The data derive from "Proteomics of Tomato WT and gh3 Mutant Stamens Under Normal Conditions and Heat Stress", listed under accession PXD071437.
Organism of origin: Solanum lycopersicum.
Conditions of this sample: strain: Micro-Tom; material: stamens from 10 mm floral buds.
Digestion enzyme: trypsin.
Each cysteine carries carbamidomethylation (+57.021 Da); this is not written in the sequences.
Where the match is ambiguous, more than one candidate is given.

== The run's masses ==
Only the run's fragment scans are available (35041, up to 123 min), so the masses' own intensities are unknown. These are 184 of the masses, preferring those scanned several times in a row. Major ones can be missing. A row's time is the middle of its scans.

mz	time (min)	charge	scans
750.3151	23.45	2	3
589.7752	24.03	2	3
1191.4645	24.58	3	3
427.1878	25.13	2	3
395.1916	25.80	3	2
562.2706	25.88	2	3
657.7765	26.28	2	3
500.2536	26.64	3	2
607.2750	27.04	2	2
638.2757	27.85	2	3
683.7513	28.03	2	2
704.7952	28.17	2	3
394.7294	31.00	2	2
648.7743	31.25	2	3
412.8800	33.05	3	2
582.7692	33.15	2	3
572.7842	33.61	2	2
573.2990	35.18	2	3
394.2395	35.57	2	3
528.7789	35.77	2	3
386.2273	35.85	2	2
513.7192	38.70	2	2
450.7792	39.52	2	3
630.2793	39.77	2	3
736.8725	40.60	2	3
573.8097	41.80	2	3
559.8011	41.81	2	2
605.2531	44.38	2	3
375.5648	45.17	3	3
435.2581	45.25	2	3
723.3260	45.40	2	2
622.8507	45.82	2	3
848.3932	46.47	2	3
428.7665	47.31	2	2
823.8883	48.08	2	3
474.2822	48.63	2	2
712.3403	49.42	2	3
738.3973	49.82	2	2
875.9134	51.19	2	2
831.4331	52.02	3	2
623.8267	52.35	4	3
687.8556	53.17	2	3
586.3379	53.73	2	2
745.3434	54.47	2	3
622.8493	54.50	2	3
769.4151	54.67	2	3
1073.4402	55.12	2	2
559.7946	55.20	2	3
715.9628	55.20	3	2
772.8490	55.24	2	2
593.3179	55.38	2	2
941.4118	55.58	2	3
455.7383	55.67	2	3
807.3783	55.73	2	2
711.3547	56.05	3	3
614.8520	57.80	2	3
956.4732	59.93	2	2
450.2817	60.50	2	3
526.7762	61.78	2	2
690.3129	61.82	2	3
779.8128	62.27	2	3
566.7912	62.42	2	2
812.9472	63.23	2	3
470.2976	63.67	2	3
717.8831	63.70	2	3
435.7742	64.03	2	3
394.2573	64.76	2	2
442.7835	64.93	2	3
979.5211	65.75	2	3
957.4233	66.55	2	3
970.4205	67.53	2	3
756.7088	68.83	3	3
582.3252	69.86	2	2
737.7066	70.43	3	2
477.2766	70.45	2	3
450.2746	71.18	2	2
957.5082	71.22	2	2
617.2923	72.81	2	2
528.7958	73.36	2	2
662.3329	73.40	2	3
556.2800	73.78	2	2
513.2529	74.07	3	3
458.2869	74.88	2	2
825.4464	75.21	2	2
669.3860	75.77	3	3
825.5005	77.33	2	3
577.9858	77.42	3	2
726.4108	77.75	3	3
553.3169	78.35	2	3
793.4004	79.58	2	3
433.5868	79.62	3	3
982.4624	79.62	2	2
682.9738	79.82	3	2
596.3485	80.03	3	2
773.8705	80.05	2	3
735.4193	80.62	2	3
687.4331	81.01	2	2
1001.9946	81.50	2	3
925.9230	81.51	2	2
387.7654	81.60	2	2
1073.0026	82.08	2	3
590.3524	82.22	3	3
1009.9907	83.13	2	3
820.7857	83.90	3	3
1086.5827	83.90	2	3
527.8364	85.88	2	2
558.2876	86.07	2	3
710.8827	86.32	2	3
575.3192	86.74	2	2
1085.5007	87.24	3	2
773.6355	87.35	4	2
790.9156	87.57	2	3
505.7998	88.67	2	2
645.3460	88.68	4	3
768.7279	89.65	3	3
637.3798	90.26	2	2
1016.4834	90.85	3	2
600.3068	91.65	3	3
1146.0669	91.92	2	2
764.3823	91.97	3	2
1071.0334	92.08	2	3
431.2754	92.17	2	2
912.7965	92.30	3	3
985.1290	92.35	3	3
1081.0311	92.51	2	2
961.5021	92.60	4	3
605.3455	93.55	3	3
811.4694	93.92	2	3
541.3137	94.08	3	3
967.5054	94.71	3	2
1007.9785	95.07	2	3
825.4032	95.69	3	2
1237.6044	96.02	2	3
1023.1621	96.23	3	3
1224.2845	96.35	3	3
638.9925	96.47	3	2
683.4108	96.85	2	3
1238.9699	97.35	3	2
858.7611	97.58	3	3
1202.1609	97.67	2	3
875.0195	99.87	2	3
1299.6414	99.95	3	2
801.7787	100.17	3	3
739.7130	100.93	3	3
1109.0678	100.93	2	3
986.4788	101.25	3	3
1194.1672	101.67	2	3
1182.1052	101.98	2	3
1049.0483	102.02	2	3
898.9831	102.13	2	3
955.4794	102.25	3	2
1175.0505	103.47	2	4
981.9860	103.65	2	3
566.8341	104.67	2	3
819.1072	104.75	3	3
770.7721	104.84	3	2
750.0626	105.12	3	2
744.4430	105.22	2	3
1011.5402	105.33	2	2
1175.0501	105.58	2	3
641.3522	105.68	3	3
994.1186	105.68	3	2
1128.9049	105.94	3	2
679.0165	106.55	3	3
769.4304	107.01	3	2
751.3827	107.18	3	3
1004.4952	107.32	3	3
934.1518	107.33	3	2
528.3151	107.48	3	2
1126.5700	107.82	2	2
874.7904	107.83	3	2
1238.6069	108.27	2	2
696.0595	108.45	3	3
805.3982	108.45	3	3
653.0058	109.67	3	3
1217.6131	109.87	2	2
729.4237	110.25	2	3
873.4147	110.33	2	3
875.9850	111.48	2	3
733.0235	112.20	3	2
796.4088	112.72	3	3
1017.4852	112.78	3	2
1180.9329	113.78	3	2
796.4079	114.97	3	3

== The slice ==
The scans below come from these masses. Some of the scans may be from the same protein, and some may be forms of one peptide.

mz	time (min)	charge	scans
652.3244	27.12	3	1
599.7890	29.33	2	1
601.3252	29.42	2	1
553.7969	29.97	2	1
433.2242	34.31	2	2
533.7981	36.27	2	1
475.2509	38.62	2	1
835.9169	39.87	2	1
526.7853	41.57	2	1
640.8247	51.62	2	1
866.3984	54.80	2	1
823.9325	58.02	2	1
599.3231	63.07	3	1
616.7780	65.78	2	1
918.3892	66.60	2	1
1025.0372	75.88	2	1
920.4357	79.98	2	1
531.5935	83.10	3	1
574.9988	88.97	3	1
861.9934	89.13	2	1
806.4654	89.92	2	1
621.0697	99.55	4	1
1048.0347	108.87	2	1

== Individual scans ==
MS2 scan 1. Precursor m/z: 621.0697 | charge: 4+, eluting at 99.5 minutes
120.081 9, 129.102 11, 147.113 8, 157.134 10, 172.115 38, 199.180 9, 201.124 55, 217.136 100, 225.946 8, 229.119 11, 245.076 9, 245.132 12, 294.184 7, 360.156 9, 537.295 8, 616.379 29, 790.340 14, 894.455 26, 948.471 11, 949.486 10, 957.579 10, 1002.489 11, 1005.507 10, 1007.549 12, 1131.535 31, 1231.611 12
Putative peptide: MIDLIYRPEDEVLDELDKFK (90%)
Ion assignments:
217.136  a2
201.124  int. ID-CO
894.455  y7
245.132  b2
1007.549  y8
229.119  int. ID
948.471  y15++
129.102  y1-H2O
120.081  imm. F
245.076  int. ED
360.156  b3
537.295  y4
147.113  y1
294.184  y2

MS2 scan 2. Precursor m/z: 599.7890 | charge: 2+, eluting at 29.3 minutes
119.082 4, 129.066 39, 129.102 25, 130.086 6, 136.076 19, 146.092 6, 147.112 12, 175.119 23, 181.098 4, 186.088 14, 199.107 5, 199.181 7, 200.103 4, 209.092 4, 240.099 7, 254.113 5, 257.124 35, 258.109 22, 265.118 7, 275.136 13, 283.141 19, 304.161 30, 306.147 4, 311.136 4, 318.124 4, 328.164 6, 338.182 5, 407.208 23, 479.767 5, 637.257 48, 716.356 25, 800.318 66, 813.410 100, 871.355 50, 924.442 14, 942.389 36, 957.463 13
Putative peptide: AGEQPPTVDER (95%)
Ion assignments:
813.410  y7
129.066  b2
304.161  y2
716.356  y6
407.208  y7++
175.119  y1
258.109  b3
924.442  y8-NH3
240.099  b3-H2O

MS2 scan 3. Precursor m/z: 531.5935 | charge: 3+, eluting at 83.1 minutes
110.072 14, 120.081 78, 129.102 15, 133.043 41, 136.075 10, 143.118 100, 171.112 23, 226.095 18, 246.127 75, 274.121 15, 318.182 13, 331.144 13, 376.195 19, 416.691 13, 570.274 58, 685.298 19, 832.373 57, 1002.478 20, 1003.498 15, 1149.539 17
Putative peptide: AVCLFGIFDGHGGSR (99%)
Ion assignments:
143.118  a2
120.081  imm. F
246.127  int. CL-CO
570.274  y6
832.373  y8
133.043  imm. C(cam)
171.112  b2
1002.478  y10
685.298  y7
376.195  y4
1149.539  y11
274.121  int. CL
110.072  imm. H
416.691  y8++
331.144  b3
318.182  int. LFG

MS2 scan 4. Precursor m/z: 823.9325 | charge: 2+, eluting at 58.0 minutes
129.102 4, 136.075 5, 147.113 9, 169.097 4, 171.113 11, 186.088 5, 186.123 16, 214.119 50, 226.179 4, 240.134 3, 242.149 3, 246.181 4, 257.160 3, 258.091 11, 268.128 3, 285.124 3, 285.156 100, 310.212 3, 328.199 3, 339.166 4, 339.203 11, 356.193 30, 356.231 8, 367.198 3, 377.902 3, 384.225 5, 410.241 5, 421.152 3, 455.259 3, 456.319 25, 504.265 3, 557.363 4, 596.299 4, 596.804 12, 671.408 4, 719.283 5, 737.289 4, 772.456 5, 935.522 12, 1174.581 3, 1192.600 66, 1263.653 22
Putative peptide: VNAVAPCYTNTPLVK (99%)
Ion assignments:
285.156  b3
1192.600  y10
214.119  b2
356.193  int. NAVA
456.319  y4
1263.653  y11
186.123  a2
935.522  y8
596.804  y10++
258.091  int. PC
339.203  int. AVAP
171.113  int. AV
147.113  y1
356.231  a4
384.225  b4
772.456  y7
136.075  imm. Y
186.088  int. NA
671.408  y6
737.289  int. PCYTNT
129.102  y1-H2O
246.181  y2
557.363  y5
169.097  int. AP
1174.581  y10-H2O
268.128  b3-NH3
257.160  a3
367.198  b4-NH3
455.259  b5
421.152  int. PCY
242.149  int. AVA
310.212  int. PLV

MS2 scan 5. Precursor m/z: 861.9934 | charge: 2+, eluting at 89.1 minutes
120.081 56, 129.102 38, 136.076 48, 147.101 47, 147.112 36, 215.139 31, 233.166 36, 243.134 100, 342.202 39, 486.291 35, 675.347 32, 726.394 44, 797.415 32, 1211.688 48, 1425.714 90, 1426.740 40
Putative peptide: ELVAVGLATHFVPLEK (90%)
Ion assignments:
243.134  b2
120.081  imm. F
1211.688  y11
342.202  b3
129.102  y1-H2O
147.112  y1
486.291  y4
215.139  a2

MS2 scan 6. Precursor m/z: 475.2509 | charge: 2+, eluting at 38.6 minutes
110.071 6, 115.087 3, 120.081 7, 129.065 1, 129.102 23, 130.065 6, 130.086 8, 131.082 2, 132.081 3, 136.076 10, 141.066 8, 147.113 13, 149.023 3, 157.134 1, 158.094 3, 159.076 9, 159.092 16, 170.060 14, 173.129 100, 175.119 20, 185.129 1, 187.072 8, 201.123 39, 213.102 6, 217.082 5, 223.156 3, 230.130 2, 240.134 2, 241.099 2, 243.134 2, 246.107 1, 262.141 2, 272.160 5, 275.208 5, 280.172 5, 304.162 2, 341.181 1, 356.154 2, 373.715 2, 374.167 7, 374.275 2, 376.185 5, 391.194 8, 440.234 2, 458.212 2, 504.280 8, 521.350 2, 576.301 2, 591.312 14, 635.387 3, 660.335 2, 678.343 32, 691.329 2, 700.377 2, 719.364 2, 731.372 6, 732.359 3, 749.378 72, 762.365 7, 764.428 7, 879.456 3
Putative peptide: SLASSISER (99%)
Ion assignments:
173.129  a2
749.378  y7
201.123  b2
678.343  y6
175.119  y1
591.312  y5
159.076  int. AS
141.066  int. AS-H2O
391.194  y3
504.280  y4
374.167  y3-NH3
731.372  y7-H2O
217.082  int. SE
272.160  b3
158.094  y1-NH3
732.359  y7-NH3
304.162  y2
660.335  y6-H2O
131.082  int. AS-CO
185.129  int. LA
341.181  b4-H2O
246.107  int. ASS
157.134  int. LA-CO

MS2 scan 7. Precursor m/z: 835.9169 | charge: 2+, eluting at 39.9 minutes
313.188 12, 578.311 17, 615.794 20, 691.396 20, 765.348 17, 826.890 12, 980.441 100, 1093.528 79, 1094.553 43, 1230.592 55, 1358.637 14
Putative peptide: VAAAQHISQFNEEAR (90%)
Ion assignments:
980.441  y8
1093.528  y9
1230.592  y10
691.396  b7
615.794  y10++
578.311  b6
765.348  y6
1358.637  y11
313.188  b4

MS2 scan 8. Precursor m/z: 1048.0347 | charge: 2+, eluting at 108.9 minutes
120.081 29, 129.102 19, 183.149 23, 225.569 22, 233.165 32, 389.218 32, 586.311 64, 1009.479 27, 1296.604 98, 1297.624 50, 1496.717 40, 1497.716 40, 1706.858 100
Putative peptide: FLQPITVSAEEFFPQWR (90%)
Ion assignments:
1706.858  y14
1296.604  y10
586.311  y4
1497.716  y12 M+1
1496.717  y12
389.218  b3
233.165  a2
120.081  imm. F

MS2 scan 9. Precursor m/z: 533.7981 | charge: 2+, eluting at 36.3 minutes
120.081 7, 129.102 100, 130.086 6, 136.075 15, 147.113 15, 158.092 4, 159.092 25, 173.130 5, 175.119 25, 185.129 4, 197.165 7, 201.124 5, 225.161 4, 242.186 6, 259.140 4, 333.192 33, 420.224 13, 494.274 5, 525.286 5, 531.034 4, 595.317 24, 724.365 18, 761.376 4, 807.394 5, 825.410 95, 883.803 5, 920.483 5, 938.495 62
Putative peptide: KLTETAFTR (99%)
Ion assignments:
825.410  y7
938.495  y8
175.119  y1
595.317  y5
724.365  y6
120.081  imm. F
242.186  b2
807.394  y7-H2O
494.274  y4
920.483  y8-H2O
525.286  precursor-NH3++
225.161  b2-NH3
158.092  y1-NH3
259.140  y2-NH3

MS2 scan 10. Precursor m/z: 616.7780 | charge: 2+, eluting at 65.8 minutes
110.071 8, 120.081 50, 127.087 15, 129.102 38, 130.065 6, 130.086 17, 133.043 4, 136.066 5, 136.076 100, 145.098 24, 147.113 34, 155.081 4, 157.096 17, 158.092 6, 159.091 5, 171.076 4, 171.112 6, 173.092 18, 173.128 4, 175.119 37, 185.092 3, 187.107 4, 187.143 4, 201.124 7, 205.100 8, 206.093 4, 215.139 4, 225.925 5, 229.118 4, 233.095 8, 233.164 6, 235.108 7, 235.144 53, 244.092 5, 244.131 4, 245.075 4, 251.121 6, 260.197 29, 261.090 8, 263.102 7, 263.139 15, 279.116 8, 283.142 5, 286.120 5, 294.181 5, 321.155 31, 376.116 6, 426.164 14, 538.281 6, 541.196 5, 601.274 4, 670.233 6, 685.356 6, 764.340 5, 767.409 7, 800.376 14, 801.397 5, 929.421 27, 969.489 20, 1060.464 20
Putative peptide: ATMEDFYDIK (99%)
Ion assignments:
136.076  imm. Y
120.081  imm. F
129.102  y1-H2O
147.113  y1
260.197  y2
929.421  y7
145.098  a2
1060.464  y8
173.092  b2
130.086  y1-NH3
800.376  y6
426.164  int. DFY
233.095  int. TM
205.100  int. TM-CO
261.090  int. ME
235.108  int. DF-CO
263.102  int. DF
201.124  int. DI-CO
685.356  y5
538.281  y4
376.116  int. MED
286.120  b3-H2O
541.196  int. DFYD
245.075  int. ED
229.118  int. DI
155.081  b2-H2O

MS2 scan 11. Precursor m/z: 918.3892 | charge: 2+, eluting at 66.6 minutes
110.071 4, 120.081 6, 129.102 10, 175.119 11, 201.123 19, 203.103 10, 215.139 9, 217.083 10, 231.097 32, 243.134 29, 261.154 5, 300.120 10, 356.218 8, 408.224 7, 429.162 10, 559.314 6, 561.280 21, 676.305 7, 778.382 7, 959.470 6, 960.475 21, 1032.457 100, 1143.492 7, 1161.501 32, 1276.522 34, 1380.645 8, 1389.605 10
Putative peptide: TESELDEPMQDWAER (99%)
Ion assignments:
1032.457  y8
1276.522  y10
1161.501  y9
231.097  b2
243.134  int. EL
561.280  y4
175.119  y1
429.162  b4-H2O
1389.605  y11
217.083  int. ES
203.103  a2
300.120  b3-H2O
215.139  int. EL-CO
676.305  y5
1143.492  y9-H2O

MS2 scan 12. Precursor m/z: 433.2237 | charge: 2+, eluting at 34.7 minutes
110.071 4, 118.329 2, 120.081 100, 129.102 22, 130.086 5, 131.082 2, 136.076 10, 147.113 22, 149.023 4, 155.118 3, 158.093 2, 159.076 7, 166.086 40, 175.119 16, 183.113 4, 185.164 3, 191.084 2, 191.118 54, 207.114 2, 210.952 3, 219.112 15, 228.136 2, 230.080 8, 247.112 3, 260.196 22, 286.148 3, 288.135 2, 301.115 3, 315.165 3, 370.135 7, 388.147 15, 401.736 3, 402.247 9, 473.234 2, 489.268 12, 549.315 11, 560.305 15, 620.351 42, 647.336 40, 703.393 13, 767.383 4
Putative peptide: AFSAGGDLK (99%)
Ion assignments:
120.081  imm. F
191.118  a2
647.336  y7
260.196  y2
147.113  y1
129.102  y1-H2O
560.305  y6
219.112  b2
489.268  y5
159.076  int. SA
130.086  y1-NH3
315.165  y7-H2O++
301.115  int. AGGD
131.082  int. SA-CO
288.135  b3-H2O

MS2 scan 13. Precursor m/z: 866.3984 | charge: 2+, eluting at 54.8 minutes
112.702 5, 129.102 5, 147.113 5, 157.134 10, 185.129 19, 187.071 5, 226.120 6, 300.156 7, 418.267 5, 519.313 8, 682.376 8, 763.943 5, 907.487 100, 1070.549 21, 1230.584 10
Putative peptide: LADSDCYPQYTASLK (99%)
Ion assignments:
907.487  y8
1070.549  y9
185.129  b2
157.134  a2
1230.584  y10
519.313  y5
682.376  y6
300.156  b3
226.120  int. PQ
418.267  y4
129.102  y1-H2O
187.071  int. AD
147.113  y1

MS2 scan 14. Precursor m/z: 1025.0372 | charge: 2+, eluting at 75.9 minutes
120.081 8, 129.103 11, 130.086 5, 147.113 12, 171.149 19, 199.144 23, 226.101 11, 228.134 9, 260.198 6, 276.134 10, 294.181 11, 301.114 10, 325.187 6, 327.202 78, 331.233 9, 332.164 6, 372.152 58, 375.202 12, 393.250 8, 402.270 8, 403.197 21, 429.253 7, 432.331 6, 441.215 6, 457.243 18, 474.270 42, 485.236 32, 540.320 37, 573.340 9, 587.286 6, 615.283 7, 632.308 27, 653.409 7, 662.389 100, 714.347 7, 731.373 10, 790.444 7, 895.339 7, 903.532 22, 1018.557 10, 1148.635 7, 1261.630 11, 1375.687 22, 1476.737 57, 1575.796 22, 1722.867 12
Putative peptide: VVQFVTNNEDLQPYAALK (99%)
Ion assignments:
662.389  y6
327.202  b3
1476.737  y13
474.270  b4
199.144  b2
1575.796  y14
1375.687  y12
903.532  y8
403.197  int. PYAA
171.149  a2
457.243  b4-NH3
375.202  int. VQF
1722.867  y15
147.113  y1
1261.630  y11
129.103  y1-H2O
1018.557  y9
276.134  int. QF
228.134  int. VQ
331.233  y3
573.340  b5
120.081  imm. F
402.270  y4
790.444  y7
260.198  y2
130.086  y1-NH3

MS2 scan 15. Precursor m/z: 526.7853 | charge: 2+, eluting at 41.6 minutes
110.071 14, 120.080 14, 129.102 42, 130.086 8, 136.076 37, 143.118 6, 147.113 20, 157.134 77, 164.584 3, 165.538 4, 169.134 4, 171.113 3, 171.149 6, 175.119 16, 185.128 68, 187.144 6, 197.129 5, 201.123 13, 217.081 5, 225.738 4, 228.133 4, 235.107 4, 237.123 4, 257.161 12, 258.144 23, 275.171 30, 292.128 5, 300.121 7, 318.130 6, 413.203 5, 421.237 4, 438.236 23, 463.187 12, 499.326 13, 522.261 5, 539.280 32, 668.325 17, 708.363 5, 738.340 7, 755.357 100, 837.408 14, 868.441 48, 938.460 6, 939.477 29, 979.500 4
Putative peptide: LAISETYQK (99%)
Ion assignments:
755.357  y6
157.134  a2
185.128  b2
868.441  y7
129.102  y1-H2O
136.076  imm. Y
539.280  y4
275.171  y2
939.477  y8
258.144  y2-NH3
438.236  y3
147.113  y1
668.325  y5
201.123  int. IS
257.161  y2-H2O
130.086  y1-NH3
300.121  int. SET-H2O
318.130  int. SET
217.081  int. SE
292.128  int. YQ
522.261  y4-NH3

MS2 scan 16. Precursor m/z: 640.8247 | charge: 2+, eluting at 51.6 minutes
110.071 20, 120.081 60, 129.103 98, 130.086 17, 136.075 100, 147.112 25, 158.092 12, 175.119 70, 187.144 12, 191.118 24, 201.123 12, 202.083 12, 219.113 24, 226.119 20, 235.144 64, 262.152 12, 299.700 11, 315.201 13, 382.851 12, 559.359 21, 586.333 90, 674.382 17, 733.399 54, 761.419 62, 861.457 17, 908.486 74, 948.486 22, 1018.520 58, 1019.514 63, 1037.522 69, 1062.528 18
Putative peptide: DKEFSDALISR (95%)
Ion assignments:
908.486  y8
175.119  y1
1037.522  y9
1019.514  b9
761.419  y7
120.081  imm. F
559.359  y5
226.119  b2-H2O
674.382  y6
158.092  y1-NH3
201.123  int. IS
262.152  y2

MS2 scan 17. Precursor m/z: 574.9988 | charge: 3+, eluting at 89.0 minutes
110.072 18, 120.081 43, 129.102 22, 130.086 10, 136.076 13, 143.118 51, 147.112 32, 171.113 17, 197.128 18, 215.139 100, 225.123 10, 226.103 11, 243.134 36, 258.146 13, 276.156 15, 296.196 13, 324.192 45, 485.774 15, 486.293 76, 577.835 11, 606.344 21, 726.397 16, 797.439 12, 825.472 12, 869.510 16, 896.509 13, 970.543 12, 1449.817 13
The same neutral mass as scan 5, at another charge and at about the same time. The peaks in common include that scan's b2, y1 and y4.
Putative peptide: ELVAVGLATHFVPLEK (90%)
Ion assignments:
215.139  a2
486.293  y4
143.118  int. VA-CO
324.192  b3-H2O
120.081  imm. F
243.134  b2
147.112  y1
129.102  y1-H2O
606.344  y11++
110.072  imm. H
197.128  int. VP
171.113  int. VA
276.156  y2
485.774  y8++
258.146  y2-H2O
970.543  y8
577.835  y10++
130.086  y1-NH3
225.123  b2-H2O

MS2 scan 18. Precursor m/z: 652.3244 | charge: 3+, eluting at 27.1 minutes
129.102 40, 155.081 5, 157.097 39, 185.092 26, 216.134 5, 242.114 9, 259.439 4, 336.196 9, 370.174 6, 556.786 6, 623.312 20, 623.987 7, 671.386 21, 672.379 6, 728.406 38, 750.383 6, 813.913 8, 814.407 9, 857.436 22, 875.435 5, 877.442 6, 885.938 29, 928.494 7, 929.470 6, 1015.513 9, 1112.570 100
Putative peptide: SPGSGAGNSKPSAEGPTVQAR (90%)
Ion assignments:
1112.570  y11
157.097  a2
728.406  y7
885.938  y19++
185.092  b2
857.436  y8
671.386  y6
623.312  y20+++
1015.513  y10
242.114  b3
336.196  y6++
814.407  y17++ M+1
813.913  y17++
928.494  y9
556.786  y11++
877.442  y19-NH3++
370.174  int. PGSGA
155.081  int. PG
216.134  int. SK

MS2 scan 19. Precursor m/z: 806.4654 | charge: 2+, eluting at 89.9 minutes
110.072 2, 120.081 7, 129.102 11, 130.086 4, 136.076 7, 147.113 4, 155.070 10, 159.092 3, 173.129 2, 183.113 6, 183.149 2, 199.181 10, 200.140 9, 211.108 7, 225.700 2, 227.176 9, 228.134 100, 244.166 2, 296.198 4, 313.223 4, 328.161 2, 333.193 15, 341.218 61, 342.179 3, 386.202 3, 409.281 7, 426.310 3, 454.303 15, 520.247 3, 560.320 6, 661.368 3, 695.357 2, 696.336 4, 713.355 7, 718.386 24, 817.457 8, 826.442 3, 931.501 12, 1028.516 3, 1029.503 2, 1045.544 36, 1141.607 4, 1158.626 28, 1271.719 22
Putative peptide: LNILINNVGTNIWK (99%)
Ion assignments:
228.134  b2
341.218  b3
1045.544  y9
1158.626  y10
718.386  y6
1271.719  y11
333.193  y2
454.303  b4
931.501  y8
129.102  y1-H2O
199.181  int. IL-CO
200.140  a2
227.176  int. IL
817.457  y7
211.108  b2-NH3
560.320  y4
1141.607  y10-NH3
130.086  y1-NH3
313.223  a3
147.113  y1
159.092  imm. W
426.310  a4
1028.516  y9-NH3
386.202  int. GTNI
342.179  int. INN
661.368  y5
328.161  int. NNV

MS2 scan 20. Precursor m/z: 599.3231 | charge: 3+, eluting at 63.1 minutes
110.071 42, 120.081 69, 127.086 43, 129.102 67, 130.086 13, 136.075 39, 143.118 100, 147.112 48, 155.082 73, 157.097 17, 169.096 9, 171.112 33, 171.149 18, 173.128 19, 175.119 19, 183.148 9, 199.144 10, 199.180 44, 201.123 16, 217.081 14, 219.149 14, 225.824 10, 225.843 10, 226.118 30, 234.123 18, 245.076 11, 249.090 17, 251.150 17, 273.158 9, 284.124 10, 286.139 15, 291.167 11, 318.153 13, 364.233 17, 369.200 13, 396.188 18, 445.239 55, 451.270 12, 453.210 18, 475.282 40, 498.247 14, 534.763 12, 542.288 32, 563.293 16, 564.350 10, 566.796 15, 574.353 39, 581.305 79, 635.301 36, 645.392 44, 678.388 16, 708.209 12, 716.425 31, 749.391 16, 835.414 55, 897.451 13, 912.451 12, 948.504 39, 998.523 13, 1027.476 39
Putative peptide: HLLSLNTGDEAAVGSAIK (99%)
Ion assignments:
129.102  y1-H2O
147.112  y1
645.392  y7
110.071  imm. H
475.282  y5
574.353  y6
716.425  y8
251.150  b2
364.233  b3
201.123  y4-NH3++
678.388  b6
130.086  y1-NH3
451.270  b4
564.350  b5

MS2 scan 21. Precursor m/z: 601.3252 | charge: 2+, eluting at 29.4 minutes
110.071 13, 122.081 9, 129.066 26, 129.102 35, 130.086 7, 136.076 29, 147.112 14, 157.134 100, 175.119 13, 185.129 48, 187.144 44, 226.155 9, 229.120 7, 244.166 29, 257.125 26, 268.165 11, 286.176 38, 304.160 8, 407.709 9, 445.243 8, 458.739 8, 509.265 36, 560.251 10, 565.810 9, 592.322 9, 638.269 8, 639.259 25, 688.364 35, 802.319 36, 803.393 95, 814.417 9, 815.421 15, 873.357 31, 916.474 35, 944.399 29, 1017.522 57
Putative peptide: ALTIDKDNSPK (99%)
Ion assignments:
157.134  a2
803.393  y7
1017.522  y9
185.129  b2
286.176  b3
509.265  y9++
129.102  y1-H2O
688.364  y6
916.474  y8
244.166  y2
147.112  y1
268.165  b3-H2O
592.322  precursor-H2O++
226.155  y2-H2O
565.810  y10++
445.243  y4
458.739  y8++
229.120  int. ID
130.086  y1-NH3

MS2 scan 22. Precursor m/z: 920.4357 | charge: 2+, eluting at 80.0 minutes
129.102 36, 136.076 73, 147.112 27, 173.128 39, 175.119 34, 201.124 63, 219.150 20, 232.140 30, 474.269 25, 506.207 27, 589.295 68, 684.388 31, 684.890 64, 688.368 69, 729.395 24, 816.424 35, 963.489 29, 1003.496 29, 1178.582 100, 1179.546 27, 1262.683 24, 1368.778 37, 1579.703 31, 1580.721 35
Putative peptide: unassigned

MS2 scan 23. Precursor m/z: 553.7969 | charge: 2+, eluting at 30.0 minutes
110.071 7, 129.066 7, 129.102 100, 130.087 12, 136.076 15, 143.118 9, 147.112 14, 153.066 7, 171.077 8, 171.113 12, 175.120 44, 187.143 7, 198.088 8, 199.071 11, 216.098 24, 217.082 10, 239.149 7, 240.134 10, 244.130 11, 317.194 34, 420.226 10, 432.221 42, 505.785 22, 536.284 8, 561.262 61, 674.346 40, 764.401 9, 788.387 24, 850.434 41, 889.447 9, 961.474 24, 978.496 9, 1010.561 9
Putative peptide: KQTLSECLK (90%)
Ion assignments:
129.102  y1-H2O
850.434  y7
961.474  y8-NH3
147.112  y1
130.087  y1-NH3
240.134  b2-NH3
420.226  y3
978.496  y8
239.149  b2-H2O
Probable second peptide in the scan: ESTNLEDAAR, 2+, precursor 553.26. Ions: y1 175.120, b2 217.082, y3 317.194, y4 432.221, y5 561.262, y6 674.346, y7 788.387

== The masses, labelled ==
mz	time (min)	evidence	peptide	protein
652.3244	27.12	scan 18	SPGSGAGNSKPSAEGPTVQAR	Histone-binding protein RBBP4-like N-terminal domain-containing protein (A0A3Q7FXD1)
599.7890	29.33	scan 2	AGEQPPTVDER	Histone-binding protein RBBP4-like N-terminal domain-containing protein (A0A3Q7FXD1)
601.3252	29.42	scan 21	ALTIDKDNSPK	3-hydroxyisobutyryl-CoA hydrolase (A0A3Q7J3Z0)
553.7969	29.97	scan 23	KQTLSECLK	3-hydroxyisobutyryl-CoA hydrolase (A0A3Q7J3Z0)
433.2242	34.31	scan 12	AFSAGGDLK	3-hydroxyisobutyryl-CoA hydrolase (A0A3Q7J3Z0)
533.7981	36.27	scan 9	KLTETAFTR	protein-serine/threonine phosphatase (A0A3Q7FG56)
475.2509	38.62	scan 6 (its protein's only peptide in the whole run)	SLASSISER	GDT1 family protein (A0A3Q7GEQ7) (rests on one peptide)
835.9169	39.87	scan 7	VAAAQHISQFNEEAR	Histone-binding protein RBBP4-like N-terminal domain-containing protein (A0A3Q7FXD1)
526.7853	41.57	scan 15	LAISETYQK	protein-serine/threonine phosphatase (A0A3Q7FG56)
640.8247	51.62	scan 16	DKEFSDALISR	Uncharacterized protein (A0A3Q7H4X7)
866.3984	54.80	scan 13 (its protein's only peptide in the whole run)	LADSDCYPQYTASLK	CHCH domain-containing protein (A0A3Q7EJL5) (rests on one peptide)
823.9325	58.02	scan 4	VNAVAPCYTNTPLVK	Uncharacterized protein (A0A3Q7H4X7)
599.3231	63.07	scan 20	HLLSLNTGDEAAVGSAIK	3-hydroxyisobutyryl-CoA hydrolase (A0A3Q7J3Z0)
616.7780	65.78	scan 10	ATMEDFYDIK	protein-serine/threonine phosphatase (A0A3Q7FG56)
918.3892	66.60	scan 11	TESELDEPMQDWAER	Uncharacterized protein (A0A3Q7H4X7)
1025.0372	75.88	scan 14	VVQFVTNNEDLQPYAALK	AP-2 complex subunit alpha (A0A3Q7H0L2)
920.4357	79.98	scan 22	unknown	-
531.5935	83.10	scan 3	AVCLFGIFDGHGGSR	protein-serine/threonine phosphatase (A0A3Q7FG56)
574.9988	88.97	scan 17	ELVAVGLATHFVPLEK	3-hydroxyisobutyryl-CoA hydrolase (A0A3Q7J3Z0)
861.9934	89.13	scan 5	ELVAVGLATHFVPLEK	3-hydroxyisobutyryl-CoA hydrolase (A0A3Q7J3Z0)
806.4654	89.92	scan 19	LNILINNVGTNIWK	Uncharacterized protein (A0A3Q7H4X7)
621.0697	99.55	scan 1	MIDLIYRPEDEVLDELDKFK	Histone-binding protein RBBP4-like N-terminal domain-containing protein (A0A3Q7FXD1)
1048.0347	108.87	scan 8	FLQPITVSAEEFFPQWR	AP-2 complex subunit alpha (A0A3Q7H0L2)

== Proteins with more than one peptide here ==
- Scans 1, 2, 7 and 18: 4 peptides of Histone-binding protein RBBP4-like N-terminal domain-containing protein (LOC101267299, A0A3Q7FXD1). These scans cover residues 8-18, 88-102, 217-237 and 434-453 of its 460 residues.
- Scans 3, 9, 10 and 15: 4 peptides of protein-serine/threonine phosphatase (LOC101250368, A0A3Q7FG56). These scans cover residues 51-60, 68-82, 107-115 and 265-273 of its 299 residues.
- Scans 4, 11, 16 and 19: 4 peptides of Uncharacterized protein (A0A3Q7H4X7). These scans cover residues 167-181, 213-226, 309-323 and 328-338 of its 386 residues.
- Scans 5, 12, 17, 20, 21 and 23: 5 peptides of 3-hydroxyisobutyryl-CoA hydrolase (LOC101263879, A0A3Q7J3Z0). These scans cover residues 67-75, 179-194, 201-218, 293-301 and 325-335 of its 384 residues.
- Scans 8 and 14: 2 peptides of AP-2 complex subunit alpha (LOC101246147, A0A3Q7H0L2). These scans cover residues 456-473 and 867-883 of its 1017 residues.